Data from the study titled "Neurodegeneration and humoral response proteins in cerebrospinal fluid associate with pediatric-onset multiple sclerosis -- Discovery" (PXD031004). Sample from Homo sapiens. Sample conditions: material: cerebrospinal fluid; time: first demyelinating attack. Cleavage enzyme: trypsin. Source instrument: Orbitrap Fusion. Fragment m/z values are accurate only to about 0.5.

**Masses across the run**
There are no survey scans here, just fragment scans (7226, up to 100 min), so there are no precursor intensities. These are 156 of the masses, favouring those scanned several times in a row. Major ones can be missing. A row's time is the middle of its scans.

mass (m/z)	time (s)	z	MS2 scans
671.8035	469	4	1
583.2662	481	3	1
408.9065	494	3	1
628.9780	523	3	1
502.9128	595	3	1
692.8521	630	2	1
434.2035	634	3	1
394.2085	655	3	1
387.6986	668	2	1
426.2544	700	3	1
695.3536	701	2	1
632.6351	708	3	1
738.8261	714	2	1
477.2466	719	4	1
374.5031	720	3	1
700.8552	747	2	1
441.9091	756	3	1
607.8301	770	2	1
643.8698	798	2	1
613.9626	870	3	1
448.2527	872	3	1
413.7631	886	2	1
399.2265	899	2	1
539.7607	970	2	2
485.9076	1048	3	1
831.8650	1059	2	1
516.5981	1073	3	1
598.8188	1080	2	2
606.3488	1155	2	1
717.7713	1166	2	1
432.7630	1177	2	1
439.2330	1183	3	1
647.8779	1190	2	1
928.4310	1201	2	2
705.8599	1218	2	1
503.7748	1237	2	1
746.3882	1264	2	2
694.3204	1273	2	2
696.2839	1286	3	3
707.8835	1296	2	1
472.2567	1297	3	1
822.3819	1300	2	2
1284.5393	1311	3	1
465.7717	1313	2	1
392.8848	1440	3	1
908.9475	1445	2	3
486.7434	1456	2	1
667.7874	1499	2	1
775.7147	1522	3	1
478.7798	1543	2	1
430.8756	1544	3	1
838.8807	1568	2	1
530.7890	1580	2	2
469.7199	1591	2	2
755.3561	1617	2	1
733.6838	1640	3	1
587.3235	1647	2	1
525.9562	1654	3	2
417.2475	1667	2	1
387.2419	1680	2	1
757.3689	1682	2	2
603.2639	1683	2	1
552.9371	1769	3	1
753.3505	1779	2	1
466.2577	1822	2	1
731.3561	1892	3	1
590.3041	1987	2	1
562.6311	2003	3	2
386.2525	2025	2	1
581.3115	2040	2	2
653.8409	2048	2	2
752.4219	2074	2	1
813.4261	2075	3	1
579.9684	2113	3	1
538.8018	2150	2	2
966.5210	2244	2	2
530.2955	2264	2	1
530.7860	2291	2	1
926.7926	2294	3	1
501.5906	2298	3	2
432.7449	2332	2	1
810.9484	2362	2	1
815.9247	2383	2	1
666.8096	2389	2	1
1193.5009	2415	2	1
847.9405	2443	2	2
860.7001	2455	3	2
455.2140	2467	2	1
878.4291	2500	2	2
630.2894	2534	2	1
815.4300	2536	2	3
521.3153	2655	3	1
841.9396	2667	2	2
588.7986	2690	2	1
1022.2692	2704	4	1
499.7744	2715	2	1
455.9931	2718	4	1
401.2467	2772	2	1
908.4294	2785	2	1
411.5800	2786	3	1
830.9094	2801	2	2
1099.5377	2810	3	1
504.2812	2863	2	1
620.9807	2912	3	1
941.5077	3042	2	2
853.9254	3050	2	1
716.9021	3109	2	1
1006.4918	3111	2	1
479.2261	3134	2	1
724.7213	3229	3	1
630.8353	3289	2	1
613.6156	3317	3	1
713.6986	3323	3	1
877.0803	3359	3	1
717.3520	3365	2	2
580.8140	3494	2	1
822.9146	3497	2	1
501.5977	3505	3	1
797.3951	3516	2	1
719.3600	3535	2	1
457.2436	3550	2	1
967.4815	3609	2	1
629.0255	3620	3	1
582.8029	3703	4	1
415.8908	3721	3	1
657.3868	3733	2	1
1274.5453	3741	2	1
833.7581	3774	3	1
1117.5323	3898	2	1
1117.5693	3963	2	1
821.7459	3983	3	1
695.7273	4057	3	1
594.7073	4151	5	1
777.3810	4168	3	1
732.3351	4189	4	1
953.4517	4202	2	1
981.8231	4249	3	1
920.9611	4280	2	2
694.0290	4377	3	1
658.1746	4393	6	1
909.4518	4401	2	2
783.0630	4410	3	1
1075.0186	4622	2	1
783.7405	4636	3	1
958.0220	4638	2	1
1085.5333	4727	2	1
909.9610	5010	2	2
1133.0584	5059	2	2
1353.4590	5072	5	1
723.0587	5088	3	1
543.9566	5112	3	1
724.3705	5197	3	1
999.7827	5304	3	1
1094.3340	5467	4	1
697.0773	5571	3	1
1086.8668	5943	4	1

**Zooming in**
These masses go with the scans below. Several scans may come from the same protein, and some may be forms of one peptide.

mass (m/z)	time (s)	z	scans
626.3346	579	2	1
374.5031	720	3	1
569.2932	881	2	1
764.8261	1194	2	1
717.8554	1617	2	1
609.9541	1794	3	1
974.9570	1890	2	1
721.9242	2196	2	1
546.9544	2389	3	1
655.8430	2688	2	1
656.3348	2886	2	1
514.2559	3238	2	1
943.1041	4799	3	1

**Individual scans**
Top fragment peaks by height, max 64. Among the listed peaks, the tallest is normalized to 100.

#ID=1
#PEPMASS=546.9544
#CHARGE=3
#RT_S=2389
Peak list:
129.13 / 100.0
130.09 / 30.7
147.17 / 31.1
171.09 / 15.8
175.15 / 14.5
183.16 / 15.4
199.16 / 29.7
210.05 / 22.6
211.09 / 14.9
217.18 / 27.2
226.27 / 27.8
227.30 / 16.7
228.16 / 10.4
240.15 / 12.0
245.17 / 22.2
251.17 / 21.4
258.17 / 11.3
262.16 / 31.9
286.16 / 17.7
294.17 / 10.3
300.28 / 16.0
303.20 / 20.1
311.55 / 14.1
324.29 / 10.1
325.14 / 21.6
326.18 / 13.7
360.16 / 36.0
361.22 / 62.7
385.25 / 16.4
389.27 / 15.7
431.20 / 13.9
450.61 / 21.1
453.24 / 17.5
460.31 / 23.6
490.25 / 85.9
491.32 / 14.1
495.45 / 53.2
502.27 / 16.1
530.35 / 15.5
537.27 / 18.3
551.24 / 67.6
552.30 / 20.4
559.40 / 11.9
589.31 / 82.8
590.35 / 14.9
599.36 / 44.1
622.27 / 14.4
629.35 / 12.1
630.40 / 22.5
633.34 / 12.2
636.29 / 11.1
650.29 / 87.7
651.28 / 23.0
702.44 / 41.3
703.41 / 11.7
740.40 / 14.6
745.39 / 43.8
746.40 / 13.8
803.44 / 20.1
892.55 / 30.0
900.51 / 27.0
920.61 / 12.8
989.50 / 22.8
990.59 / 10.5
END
Fragment annotation: 147.17 -> y1+; 262.16 -> y2+; 361.22 -> y3+; 460.31 -> y4+; 559.40 -> y5+; 630.40 -> y6+; 745.39 -> y7+; 892.55 -> y8+; 989.50 -> y9+; 495.45 -> y9++; 251.17 -> b2+; 551.24 -> b5+; 650.29 -> b6+; 129.13 -> y1-H2O+; 245.17 -> y2-NH3+; 633.34 -> b6-NH3+; 552.30 -> b5+ isotope; 651.28 -> b6+ isotope; 746.40 -> y7+ isotope; 990.59 -> y9+ isotope
Top hit: IHGQ[+0.9840]NVPFDAVVVDK
Assignment confidence: weak
Other contenders: IHGQN[+0.9840]VPFDAVVVDK (weak)
The doubt is over which residue is modified.

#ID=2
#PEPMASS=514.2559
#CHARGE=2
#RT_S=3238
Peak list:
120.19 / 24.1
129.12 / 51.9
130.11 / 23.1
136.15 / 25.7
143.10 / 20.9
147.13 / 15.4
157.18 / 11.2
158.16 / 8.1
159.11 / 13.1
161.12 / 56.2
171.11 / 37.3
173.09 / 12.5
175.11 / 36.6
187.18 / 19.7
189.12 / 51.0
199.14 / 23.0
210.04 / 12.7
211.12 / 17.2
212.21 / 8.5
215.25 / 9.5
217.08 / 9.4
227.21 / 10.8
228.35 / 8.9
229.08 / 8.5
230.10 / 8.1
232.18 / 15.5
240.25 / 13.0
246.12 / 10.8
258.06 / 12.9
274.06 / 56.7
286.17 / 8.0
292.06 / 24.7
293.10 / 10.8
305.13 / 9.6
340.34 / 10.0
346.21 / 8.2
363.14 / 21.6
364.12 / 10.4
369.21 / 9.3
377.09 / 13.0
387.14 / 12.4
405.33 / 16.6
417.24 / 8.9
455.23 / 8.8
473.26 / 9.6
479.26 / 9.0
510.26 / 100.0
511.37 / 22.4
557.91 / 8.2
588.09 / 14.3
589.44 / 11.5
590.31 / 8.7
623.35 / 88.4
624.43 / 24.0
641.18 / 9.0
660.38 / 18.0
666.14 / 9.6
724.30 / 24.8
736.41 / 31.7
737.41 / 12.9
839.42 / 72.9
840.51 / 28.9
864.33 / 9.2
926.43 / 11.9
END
Fragment annotation: 175.11 -> y1+; 232.18 -> y2+; 363.14 -> y3+; 510.26 -> y4+; 623.35 -> y5+; 736.41 -> y6+; 839.42 -> y7+; 926.43 -> y8+; 189.12 -> b2+; 292.06 -> b3+; 171.11 -> b2-H2O+; 274.06 -> b3-H2O+; 387.14 -> b4-H2O+; 161.12 -> a2+; 120.19 -> immonium F; 511.37 -> y4+ isotope; 624.43 -> y5+ isotope; 737.41 -> y6+ isotope; 840.51 -> y7+ isotope
Top hit: TSCLLFMGR
Assignment confidence: very strong
Other contenders: none close

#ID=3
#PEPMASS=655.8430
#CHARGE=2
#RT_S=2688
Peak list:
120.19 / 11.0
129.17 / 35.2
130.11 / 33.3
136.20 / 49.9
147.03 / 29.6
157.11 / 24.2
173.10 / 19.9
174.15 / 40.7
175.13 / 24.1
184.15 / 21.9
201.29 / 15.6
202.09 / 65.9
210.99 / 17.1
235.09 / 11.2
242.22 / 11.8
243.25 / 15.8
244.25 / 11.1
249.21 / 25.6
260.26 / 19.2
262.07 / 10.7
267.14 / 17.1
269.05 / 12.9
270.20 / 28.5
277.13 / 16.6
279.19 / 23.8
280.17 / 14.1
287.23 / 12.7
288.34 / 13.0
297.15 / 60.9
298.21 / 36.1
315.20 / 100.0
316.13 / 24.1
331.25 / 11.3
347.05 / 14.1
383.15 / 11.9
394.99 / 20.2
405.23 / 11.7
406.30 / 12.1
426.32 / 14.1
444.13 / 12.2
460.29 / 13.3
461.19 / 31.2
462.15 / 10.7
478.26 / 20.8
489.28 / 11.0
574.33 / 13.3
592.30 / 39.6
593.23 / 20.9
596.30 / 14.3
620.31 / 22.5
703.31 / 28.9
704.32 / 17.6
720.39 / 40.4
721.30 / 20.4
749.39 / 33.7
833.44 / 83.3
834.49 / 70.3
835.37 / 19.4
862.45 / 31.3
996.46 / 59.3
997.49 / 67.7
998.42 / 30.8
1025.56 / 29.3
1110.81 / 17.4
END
Fragment annotation: 147.03 -> y1+; 260.26 -> y2+; 592.30 -> y5+; 720.39 -> y6+; 833.44 -> y7+; 996.46 -> y8+; 202.09 -> b2+; 315.20 -> b3+; 478.26 -> b4+; 129.17 -> y1-H2O+; 242.22 -> y2-H2O+; 703.31 -> y6-NH3+; 184.15 -> b2-H2O+; 460.29 -> b4-H2O+; 174.15 -> a2+; 287.23 -> a3+; 297.15 -> b3-H2O+ or y5++; 461.19 -> y4+ or b4-NH3+; 574.33 -> y5-H2O+ or b5-NH3+; 136.20 -> immonium Y; 721.30 -> y6+ isotope
Top hit: NSLYLQMNSLK
Assignment confidence: very strong
Other contenders: none close

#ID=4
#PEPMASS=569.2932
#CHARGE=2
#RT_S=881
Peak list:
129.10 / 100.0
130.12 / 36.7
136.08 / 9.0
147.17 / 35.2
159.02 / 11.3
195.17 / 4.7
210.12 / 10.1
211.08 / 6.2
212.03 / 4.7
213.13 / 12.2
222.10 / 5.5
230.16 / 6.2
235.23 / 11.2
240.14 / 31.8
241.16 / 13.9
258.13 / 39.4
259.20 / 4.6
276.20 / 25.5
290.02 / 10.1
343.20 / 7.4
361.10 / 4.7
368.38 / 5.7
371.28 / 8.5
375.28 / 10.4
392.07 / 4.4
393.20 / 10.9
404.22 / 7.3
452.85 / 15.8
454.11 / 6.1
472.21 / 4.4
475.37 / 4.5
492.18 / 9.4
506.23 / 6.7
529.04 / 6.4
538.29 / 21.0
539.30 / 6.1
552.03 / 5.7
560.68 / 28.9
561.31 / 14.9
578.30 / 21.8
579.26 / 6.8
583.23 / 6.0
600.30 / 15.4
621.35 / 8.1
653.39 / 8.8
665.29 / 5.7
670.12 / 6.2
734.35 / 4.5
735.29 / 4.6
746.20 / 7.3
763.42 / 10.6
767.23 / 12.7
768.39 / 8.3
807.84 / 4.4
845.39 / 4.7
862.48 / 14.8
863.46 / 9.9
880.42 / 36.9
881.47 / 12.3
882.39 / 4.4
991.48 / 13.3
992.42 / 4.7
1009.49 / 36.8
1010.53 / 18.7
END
Fragment annotation: 147.17 -> y1+; 276.20 -> y2+; 734.35 -> y6+; 881.47 -> y7+; 1009.49 -> y8+; 404.22 -> b3+; 862.48 -> b7+; 991.48 -> b8+; 129.10 -> y1-H2O+; 240.14 -> b2-NH3+; 845.39 -> b7-NH3+; 258.13 -> b4-H2O++ or y2-H2O+; 882.39 -> y7+ isotope; 992.42 -> b8+ isotope; 1010.53 -> y8+ isotope
Top hit: QKFEEVTEK
Assignment confidence: strong
Other contenders: QKFEETVEK (very weak)
The order of two neighbouring residues is in doubt.

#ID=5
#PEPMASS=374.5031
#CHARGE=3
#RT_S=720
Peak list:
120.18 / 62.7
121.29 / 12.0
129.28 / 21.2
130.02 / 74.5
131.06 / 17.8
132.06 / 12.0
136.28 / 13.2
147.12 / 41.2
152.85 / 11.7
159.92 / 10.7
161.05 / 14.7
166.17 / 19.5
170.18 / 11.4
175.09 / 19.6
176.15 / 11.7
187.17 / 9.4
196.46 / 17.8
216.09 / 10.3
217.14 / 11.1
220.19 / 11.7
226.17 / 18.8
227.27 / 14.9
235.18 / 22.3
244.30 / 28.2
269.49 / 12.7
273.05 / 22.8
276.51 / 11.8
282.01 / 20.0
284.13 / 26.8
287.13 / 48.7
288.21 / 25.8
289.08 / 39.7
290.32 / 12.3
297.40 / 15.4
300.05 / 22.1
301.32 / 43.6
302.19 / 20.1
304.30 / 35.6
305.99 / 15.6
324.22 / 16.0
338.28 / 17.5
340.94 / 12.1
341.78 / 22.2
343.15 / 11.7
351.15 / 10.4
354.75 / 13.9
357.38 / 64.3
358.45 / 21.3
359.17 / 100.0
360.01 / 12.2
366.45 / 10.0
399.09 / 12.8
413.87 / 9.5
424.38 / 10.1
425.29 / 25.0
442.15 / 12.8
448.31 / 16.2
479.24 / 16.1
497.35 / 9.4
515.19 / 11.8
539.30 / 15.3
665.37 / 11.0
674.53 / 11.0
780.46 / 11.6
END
Fragment annotation: 147.12 -> y1+; 448.31 -> y3+; 289.08 -> y4++; 354.75 -> y5++; 497.35 -> y8++; 357.38 -> b3+; 273.05 -> b5++; 358.45 -> b3+ isotope
Top hit: QVEGMEDWK
Assignment confidence: strong
Other contenders: none close

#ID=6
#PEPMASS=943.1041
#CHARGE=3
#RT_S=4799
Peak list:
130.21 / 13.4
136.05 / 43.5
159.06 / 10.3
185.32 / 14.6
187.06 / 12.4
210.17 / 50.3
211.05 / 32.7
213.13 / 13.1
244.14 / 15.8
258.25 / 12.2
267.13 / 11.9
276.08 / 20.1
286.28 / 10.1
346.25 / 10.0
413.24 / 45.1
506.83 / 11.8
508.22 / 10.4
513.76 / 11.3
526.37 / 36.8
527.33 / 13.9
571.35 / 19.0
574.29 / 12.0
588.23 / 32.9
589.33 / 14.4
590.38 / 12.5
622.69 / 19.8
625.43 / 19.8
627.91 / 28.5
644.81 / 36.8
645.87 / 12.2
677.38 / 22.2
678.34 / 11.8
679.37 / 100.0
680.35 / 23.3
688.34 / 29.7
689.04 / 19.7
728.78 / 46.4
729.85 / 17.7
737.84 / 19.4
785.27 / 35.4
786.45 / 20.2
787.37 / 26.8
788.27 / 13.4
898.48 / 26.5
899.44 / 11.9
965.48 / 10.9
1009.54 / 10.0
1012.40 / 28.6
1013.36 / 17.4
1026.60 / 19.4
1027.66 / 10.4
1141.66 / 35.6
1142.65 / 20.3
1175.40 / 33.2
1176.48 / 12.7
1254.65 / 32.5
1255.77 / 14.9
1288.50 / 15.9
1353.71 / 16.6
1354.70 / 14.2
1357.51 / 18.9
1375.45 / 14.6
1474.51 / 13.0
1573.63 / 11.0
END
Fragment annotation: no ion series assigned
Top hit: unknown

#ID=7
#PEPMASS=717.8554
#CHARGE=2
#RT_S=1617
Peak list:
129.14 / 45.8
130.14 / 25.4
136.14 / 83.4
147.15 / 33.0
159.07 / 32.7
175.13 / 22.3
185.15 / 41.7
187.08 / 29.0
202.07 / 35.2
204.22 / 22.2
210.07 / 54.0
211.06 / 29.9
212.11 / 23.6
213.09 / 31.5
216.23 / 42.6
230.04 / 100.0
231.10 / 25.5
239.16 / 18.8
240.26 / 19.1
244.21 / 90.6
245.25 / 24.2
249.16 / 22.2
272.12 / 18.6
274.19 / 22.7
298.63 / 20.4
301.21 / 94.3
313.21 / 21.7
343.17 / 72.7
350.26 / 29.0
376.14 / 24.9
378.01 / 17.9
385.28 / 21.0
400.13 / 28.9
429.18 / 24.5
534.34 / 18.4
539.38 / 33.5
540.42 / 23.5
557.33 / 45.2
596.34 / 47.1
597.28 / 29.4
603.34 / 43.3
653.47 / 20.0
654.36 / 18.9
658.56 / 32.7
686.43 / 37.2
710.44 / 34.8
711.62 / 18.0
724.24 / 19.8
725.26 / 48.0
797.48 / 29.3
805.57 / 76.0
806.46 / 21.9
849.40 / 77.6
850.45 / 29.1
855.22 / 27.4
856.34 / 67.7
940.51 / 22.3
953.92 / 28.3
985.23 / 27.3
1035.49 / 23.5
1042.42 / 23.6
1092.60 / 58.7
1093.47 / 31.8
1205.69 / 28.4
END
Fragment annotation: 147.15 -> y1+; 204.22 -> y2+; 301.21 -> y3+; 429.18 -> y4+; 557.33 -> y5+; 686.43 -> y6+; 849.40 -> y7+; 1035.49 -> y8+; 1092.60 -> y9+; 1205.69 -> y10+; 603.34 -> y10++; 230.04 -> b2+; 343.17 -> b3+; 400.13 -> b4+; 129.14 -> y1-H2O+; 187.08 -> y2-NH3+; 539.38 -> y5-H2O+; 213.09 -> b2-NH3+; 202.07 -> a2+; 136.14 -> immonium Y; 159.07 -> immonium W; 850.45 -> y7+ isotope; 1093.47 -> y9+ isotope
Top hit: NDLGWYQ[+0.9840]QKPGK
Assignment confidence: very strong
Other contenders: none close

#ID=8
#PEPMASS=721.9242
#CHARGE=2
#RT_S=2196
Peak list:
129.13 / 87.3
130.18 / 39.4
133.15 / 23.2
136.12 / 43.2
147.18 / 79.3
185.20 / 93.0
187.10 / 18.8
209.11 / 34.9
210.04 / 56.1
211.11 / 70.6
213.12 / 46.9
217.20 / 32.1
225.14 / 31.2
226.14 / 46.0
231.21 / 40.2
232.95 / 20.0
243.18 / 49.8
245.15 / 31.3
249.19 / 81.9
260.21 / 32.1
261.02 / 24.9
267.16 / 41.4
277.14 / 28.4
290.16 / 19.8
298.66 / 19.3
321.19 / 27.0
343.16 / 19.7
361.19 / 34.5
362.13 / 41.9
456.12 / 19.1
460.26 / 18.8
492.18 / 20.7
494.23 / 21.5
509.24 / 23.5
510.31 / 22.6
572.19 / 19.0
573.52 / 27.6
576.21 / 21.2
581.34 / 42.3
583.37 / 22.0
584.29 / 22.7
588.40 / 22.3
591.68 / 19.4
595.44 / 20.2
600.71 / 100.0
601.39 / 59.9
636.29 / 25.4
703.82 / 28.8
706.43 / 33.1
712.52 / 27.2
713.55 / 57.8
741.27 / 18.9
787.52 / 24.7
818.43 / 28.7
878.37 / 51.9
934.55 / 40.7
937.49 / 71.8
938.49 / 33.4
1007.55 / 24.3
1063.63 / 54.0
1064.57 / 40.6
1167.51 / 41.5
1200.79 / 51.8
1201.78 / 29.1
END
Fragment annotation: 147.18 -> y1+; 260.21 -> y2+; 361.19 -> y3+; 460.26 -> y4+; 573.52 -> y5+; 787.52 -> y7+; 934.55 -> y8+; 1063.63 -> y9+; 1200.79 -> y10+; 243.18 -> b2+; 509.24 -> b4+; 129.13 -> y1-H2O+; 225.14 -> b2-H2O+; 226.14 -> b2-NH3+; 362.13 -> b3-H2O+; 492.18 -> b4-NH3+; 1064.57 -> y9+ isotope; 1201.78 -> y10+ isotope
Top hit: NKHEFTILVTLK
Assignment confidence: very strong
Other contenders: none close

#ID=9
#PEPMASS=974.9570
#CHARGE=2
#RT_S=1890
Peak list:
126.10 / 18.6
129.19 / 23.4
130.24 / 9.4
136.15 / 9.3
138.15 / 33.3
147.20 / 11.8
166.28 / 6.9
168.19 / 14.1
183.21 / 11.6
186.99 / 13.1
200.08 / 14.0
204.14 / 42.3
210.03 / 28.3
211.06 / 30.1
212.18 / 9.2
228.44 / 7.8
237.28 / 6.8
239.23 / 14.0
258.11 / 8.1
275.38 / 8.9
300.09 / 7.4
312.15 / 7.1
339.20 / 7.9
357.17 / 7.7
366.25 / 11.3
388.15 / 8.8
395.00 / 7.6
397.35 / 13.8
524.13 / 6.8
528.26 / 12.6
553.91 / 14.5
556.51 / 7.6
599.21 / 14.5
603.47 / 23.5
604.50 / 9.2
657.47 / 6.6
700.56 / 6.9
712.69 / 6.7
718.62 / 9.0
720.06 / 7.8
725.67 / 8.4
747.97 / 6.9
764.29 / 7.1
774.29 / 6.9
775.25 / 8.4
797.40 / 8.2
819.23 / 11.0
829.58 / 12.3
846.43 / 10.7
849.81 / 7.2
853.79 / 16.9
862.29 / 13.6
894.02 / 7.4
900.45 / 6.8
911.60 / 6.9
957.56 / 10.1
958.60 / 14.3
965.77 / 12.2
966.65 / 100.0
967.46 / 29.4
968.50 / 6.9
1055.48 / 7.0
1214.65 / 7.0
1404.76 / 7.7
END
Fragment annotation: 147.20 -> y1+; 275.38 -> y2+; 388.15 -> y3+; 603.47 -> y5+; 718.62 -> y6+; 846.43 -> y7+; 1404.76 -> y11+; 357.17 -> b3+; 129.19 -> y1-H2O+; 258.11 -> y2-NH3+; 700.56 -> y6-H2O+; 210.03 -> b2-H2O+; 211.06 -> b2-NH3+; 339.20 -> b3-H2O+; 397.35 -> b4-NH3+; 528.26 -> b5-NH3+; 657.47 -> b6-NH3+; 1214.65 -> b10-NH3+; 200.08 -> a2+; 957.56 -> y8-NH3+ or b8-H2O+; 965.77 -> prec-H2O++; 604.50 -> y5+ isotope
Top hit: QVEGMEDWKQDSQLQK
Assignment confidence: very strong
Other contenders: none close

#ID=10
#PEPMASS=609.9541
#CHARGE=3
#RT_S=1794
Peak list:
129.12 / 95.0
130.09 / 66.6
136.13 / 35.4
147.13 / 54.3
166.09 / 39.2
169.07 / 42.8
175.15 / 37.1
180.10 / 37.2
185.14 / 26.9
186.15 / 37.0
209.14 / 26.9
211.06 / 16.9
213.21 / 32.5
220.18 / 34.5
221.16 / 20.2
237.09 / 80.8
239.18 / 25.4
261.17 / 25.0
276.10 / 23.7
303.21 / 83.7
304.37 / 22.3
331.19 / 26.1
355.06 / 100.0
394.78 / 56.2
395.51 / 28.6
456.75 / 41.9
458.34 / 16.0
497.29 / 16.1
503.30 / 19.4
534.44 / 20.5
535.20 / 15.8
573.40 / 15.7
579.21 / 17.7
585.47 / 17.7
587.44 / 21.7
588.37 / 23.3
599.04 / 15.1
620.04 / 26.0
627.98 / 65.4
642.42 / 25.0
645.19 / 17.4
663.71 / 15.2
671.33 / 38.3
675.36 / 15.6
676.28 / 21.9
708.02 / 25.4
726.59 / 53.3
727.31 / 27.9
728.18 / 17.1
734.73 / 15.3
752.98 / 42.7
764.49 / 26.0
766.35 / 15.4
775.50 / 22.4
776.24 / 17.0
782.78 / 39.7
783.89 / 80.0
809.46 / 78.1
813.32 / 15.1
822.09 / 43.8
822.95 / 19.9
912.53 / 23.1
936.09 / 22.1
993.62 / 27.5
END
Fragment annotation: 175.15 -> y1+; 303.21 -> y2+; 676.28 -> y5+; 775.50 -> y6+; 912.53 -> y7+; 627.98 -> y10++; 764.49 -> y12++; 822.09 -> y13++; 186.15 -> b2+; 456.75 -> y7++ or y11+++
Top hit: GQDC[+57.0215]IWGVHVEEDKR
Assignment confidence: very strong
Other contenders: none close

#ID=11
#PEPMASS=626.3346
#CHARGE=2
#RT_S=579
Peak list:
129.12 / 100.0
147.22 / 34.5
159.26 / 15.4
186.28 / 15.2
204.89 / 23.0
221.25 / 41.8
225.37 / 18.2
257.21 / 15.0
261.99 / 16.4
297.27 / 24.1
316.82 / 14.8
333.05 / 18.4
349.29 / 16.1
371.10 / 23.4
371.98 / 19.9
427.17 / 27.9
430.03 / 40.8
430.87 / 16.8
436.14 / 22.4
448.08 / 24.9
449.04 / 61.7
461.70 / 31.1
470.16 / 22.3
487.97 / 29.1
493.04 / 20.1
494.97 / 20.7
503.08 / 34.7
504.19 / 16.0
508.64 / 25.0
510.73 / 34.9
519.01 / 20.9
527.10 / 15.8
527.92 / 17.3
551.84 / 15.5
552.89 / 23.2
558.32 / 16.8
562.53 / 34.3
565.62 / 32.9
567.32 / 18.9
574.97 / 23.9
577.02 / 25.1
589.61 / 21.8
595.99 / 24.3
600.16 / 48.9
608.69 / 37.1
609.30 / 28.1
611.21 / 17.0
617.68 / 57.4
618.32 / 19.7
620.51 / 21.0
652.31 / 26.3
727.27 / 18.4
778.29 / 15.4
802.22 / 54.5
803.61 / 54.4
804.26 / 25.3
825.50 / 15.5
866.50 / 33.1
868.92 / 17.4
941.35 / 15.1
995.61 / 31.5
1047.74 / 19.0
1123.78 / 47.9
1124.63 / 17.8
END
Fragment annotation: 147.22 -> y1+; 349.29 -> y3+; 436.14 -> y4+; 652.31 -> y6+; 866.50 -> y8+; 995.61 -> y9+; 1123.78 -> y10+; 562.53 -> y10++; 257.21 -> b2+; 129.12 -> y1-H2O+; 617.68 -> prec-H2O++; 1124.63 -> y10+ isotope
Top hit: KKETILCSSDK
Assignment confidence: very strong
Other contenders: none close

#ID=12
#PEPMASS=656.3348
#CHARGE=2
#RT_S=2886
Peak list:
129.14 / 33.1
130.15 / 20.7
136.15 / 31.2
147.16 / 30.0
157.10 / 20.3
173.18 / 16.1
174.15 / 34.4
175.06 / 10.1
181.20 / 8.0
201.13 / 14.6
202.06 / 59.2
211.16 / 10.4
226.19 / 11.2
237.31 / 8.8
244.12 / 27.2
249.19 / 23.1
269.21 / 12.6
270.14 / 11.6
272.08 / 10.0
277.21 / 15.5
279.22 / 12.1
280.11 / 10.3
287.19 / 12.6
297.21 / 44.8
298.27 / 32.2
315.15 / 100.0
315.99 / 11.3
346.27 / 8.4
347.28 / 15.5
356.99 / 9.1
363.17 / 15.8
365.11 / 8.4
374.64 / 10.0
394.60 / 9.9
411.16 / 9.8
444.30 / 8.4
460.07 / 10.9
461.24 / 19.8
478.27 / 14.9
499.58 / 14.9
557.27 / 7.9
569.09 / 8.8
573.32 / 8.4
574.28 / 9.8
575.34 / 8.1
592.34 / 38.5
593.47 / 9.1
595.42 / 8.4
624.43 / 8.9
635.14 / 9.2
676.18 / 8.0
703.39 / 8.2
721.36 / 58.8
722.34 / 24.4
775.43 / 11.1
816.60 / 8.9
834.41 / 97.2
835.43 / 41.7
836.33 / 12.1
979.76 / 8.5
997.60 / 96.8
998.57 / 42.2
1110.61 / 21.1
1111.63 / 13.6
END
Against scan 3, the neutral mass is about 0.98 Da heavier. The peaks in common include that scan's b2+, b3+, b4+, y1+ and y5+.
Fragment annotation: 147.16 -> y1+; 347.28 -> y3+; 592.34 -> y5+; 721.36 -> y6+; 834.41 -> y7+; 997.60 -> y8+; 1110.61 -> y9+; 202.06 -> b2+; 315.15 -> b3+; 478.27 -> b4+; 129.14 -> y1-H2O+; 444.30 -> y4-NH3+; 573.32 -> b5-H2O+; 174.15 -> a2+; 287.19 -> a3+; 461.24 -> b4-NH3+ or y4+; 574.28 -> b5-NH3+ or y5-H2O+; 703.39 -> b6-NH3+ or y6-H2O+; 136.15 -> immonium Y; 593.47 -> y5+ isotope; 722.34 -> y6+ isotope; 835.43 -> y7+ isotope; 998.57 -> y8+ isotope; 1111.63 -> y9+ isotope
Top hit: NSLYLQ[+0.9840]MNSLK
Assignment confidence: very strong
Other contenders: none close

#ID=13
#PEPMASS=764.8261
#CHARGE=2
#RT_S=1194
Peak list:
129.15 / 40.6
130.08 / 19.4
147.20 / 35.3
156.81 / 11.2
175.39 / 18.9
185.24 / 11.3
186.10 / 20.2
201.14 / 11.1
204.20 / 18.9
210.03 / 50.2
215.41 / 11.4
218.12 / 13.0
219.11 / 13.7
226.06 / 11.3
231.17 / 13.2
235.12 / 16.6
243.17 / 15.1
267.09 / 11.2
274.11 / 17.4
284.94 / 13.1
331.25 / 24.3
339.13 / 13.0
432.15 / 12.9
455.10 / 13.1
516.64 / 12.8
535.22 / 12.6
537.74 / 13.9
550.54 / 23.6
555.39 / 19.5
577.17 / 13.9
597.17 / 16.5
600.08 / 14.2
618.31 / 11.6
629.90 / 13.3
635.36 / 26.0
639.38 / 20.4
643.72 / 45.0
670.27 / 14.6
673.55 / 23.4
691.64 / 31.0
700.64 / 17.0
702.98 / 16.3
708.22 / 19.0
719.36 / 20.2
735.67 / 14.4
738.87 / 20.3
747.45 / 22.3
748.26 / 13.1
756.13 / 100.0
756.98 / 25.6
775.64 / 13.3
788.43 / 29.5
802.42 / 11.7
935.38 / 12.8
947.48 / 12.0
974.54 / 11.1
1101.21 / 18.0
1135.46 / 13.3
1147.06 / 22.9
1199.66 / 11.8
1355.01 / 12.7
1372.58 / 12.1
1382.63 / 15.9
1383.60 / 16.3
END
Fragment annotation: 147.20 -> y1+; 204.20 -> y2+; 643.72 -> y10++; 186.10 -> b2+; 243.17 -> b3+; 719.36 -> b6+; 1382.63 -> b12+; 129.15 -> y1-H2O+; 1383.60 -> y12-NH3+; 226.06 -> b3-NH3+; 691.64 -> b12++ or y12-H2O++; 756.13 -> prec-H2O++
Top hit: KGGRC[+57.0215]C[+57.0215]C[+57.0215]FSPDGK
Assignment confidence: strong
Other contenders: none close

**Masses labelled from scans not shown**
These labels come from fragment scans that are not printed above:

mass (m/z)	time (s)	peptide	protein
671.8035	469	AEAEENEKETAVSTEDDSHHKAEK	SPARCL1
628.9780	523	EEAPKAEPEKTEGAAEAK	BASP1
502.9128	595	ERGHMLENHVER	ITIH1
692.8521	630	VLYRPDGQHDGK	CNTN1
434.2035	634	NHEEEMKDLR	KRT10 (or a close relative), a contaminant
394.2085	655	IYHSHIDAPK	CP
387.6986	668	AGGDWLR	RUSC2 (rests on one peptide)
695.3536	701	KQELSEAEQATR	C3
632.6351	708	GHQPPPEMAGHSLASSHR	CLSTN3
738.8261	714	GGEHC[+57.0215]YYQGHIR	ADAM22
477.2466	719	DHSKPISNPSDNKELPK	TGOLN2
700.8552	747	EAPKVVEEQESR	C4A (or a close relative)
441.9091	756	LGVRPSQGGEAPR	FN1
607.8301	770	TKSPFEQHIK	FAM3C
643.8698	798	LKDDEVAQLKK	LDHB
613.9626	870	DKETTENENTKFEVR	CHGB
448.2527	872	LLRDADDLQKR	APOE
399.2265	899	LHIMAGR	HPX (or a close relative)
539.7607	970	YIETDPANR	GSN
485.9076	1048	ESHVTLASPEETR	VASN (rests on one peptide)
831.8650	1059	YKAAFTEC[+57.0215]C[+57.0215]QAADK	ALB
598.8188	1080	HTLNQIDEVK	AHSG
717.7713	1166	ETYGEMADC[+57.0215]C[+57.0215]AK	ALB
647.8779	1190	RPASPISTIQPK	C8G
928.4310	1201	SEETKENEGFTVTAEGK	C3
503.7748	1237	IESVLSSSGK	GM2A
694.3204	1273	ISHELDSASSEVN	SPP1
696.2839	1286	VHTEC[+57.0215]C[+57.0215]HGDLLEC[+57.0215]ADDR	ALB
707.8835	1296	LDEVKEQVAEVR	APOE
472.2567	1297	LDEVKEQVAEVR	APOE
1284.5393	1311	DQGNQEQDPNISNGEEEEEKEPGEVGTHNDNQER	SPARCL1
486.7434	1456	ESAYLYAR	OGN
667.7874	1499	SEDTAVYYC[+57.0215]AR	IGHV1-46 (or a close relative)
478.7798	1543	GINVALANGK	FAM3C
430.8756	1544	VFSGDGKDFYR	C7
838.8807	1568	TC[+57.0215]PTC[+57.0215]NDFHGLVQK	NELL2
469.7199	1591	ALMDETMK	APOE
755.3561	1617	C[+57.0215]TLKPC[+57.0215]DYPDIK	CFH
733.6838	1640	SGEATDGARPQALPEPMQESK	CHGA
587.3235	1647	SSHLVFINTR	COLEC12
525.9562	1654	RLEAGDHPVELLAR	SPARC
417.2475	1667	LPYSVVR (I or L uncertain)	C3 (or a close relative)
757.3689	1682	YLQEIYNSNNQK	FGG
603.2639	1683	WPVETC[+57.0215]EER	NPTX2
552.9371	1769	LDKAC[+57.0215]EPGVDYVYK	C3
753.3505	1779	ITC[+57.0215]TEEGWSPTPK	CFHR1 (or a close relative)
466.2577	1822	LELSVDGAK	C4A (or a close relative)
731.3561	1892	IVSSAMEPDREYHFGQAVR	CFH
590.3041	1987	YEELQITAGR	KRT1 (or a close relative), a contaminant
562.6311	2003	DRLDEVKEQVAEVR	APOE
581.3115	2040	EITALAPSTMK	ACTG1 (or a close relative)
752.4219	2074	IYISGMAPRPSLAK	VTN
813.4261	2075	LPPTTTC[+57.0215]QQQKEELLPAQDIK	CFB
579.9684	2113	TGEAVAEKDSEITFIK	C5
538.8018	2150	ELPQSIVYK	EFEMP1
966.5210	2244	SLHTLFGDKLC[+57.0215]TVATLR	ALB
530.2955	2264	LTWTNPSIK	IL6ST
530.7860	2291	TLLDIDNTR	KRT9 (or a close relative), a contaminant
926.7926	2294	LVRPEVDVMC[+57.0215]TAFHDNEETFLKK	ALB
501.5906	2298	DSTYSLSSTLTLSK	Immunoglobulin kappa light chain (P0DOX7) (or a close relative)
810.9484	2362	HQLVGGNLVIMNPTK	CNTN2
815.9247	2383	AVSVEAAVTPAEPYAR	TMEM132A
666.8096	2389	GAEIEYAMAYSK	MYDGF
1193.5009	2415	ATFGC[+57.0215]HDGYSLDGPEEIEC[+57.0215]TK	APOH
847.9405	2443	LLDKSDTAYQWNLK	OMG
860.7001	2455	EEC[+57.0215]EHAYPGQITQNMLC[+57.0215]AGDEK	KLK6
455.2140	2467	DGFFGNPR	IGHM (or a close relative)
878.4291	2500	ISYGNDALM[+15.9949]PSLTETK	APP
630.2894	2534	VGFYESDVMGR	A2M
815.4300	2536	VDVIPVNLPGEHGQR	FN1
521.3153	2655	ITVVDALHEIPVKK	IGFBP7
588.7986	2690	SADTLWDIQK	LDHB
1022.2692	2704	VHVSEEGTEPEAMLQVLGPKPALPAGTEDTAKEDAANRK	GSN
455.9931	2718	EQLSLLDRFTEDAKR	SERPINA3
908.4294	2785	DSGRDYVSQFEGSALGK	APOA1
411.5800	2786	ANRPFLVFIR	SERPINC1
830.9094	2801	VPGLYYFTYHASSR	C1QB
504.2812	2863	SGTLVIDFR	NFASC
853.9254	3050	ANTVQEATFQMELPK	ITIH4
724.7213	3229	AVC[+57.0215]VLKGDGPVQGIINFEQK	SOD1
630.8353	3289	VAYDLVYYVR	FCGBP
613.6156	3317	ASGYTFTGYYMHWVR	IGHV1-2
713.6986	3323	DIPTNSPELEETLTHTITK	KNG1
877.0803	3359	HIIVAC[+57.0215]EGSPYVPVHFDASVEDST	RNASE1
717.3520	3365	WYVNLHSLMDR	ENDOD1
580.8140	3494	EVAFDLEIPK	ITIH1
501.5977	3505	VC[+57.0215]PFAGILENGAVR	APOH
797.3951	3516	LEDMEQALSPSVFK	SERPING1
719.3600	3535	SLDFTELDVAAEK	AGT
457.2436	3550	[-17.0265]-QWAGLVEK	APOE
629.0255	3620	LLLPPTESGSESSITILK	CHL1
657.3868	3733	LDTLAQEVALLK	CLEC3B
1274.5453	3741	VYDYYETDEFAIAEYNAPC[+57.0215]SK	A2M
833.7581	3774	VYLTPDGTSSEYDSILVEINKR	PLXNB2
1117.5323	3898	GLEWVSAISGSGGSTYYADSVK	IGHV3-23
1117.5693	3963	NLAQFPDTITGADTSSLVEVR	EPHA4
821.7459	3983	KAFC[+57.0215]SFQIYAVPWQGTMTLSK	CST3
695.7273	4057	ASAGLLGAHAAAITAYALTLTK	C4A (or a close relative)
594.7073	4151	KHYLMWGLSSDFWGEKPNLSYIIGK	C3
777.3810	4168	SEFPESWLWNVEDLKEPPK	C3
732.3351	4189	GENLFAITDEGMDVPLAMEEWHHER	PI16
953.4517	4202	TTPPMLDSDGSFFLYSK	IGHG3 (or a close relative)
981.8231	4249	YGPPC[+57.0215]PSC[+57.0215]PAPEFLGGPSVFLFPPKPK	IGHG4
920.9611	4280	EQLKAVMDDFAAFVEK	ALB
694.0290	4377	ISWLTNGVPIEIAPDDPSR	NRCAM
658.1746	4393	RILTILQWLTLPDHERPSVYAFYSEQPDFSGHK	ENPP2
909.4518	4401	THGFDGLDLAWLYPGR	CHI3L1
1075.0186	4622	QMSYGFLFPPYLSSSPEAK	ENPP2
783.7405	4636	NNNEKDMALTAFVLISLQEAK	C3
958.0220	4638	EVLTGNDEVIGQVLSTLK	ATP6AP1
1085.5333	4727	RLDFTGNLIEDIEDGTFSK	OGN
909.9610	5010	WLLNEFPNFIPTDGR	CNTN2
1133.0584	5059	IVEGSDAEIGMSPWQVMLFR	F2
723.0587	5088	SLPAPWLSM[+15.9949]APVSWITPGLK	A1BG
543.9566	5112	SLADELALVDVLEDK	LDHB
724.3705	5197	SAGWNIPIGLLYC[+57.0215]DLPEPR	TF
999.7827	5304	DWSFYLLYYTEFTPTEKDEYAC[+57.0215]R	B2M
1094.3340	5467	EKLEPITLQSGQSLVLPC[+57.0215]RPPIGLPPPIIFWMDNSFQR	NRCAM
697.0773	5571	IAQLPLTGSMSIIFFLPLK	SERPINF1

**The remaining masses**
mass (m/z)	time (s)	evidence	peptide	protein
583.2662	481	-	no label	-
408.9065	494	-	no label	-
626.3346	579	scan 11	KKETILCSSDK	CLSTN1
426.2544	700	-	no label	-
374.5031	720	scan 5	QVEGMEDWK	AZGP1
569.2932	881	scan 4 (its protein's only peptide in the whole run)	QKFEEVTEK	CEP126 (rests on one peptide)
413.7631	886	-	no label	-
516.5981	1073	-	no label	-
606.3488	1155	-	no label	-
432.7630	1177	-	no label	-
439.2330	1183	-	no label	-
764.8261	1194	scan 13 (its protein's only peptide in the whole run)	KGGRC[+57.0215]C[+57.0215]C[+57.0215]FSPDGK	EML5 (rests on one peptide)
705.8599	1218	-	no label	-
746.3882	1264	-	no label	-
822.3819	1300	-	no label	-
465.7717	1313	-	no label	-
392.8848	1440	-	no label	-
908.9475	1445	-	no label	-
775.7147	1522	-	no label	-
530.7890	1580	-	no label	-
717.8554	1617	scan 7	NDLGWYQ[+0.9840]QKPGK	IGKV1-17 (or a close relative)
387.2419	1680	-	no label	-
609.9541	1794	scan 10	GQDC[+57.0215]IWGVHVEEDKR	SEZ6
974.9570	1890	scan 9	QVEGMEDWKQDSQLQK	AZGP1
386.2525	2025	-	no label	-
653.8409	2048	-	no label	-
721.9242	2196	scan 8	NKHEFTILVTLK	NELL2
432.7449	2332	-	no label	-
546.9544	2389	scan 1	IHGQ[+0.9840]NVPFDAVVVDK (site uncertain)	CLSTN1
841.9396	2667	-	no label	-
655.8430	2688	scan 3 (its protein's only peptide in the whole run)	NSLYLQMNSLK	IGHV3-72 (rests on one peptide)
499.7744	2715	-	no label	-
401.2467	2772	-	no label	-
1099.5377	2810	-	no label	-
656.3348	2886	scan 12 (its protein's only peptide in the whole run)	NSLYLQ[+0.9840]MNSLK	IGHV3-72 (rests on one peptide)
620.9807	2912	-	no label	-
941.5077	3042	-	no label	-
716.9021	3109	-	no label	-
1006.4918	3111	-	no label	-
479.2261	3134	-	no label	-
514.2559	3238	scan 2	TSCLLFMGR	SERPIND1
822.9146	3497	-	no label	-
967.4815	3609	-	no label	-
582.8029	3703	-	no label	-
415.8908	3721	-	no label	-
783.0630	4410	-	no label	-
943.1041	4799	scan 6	no label	-
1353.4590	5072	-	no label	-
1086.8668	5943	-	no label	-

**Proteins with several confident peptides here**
- Scans 1 and 11: 2 peptides of Calsyntenin-1 (CLSTN1, O94985). These scans cover residues 89-103 and 400-410 of its 981 residues.
- Scans 5 and 9: 2 peptides of Zinc-alpha-2-glycoprotein (AZGP1, P25311). These scans cover residues 76-91 of its 298 residues.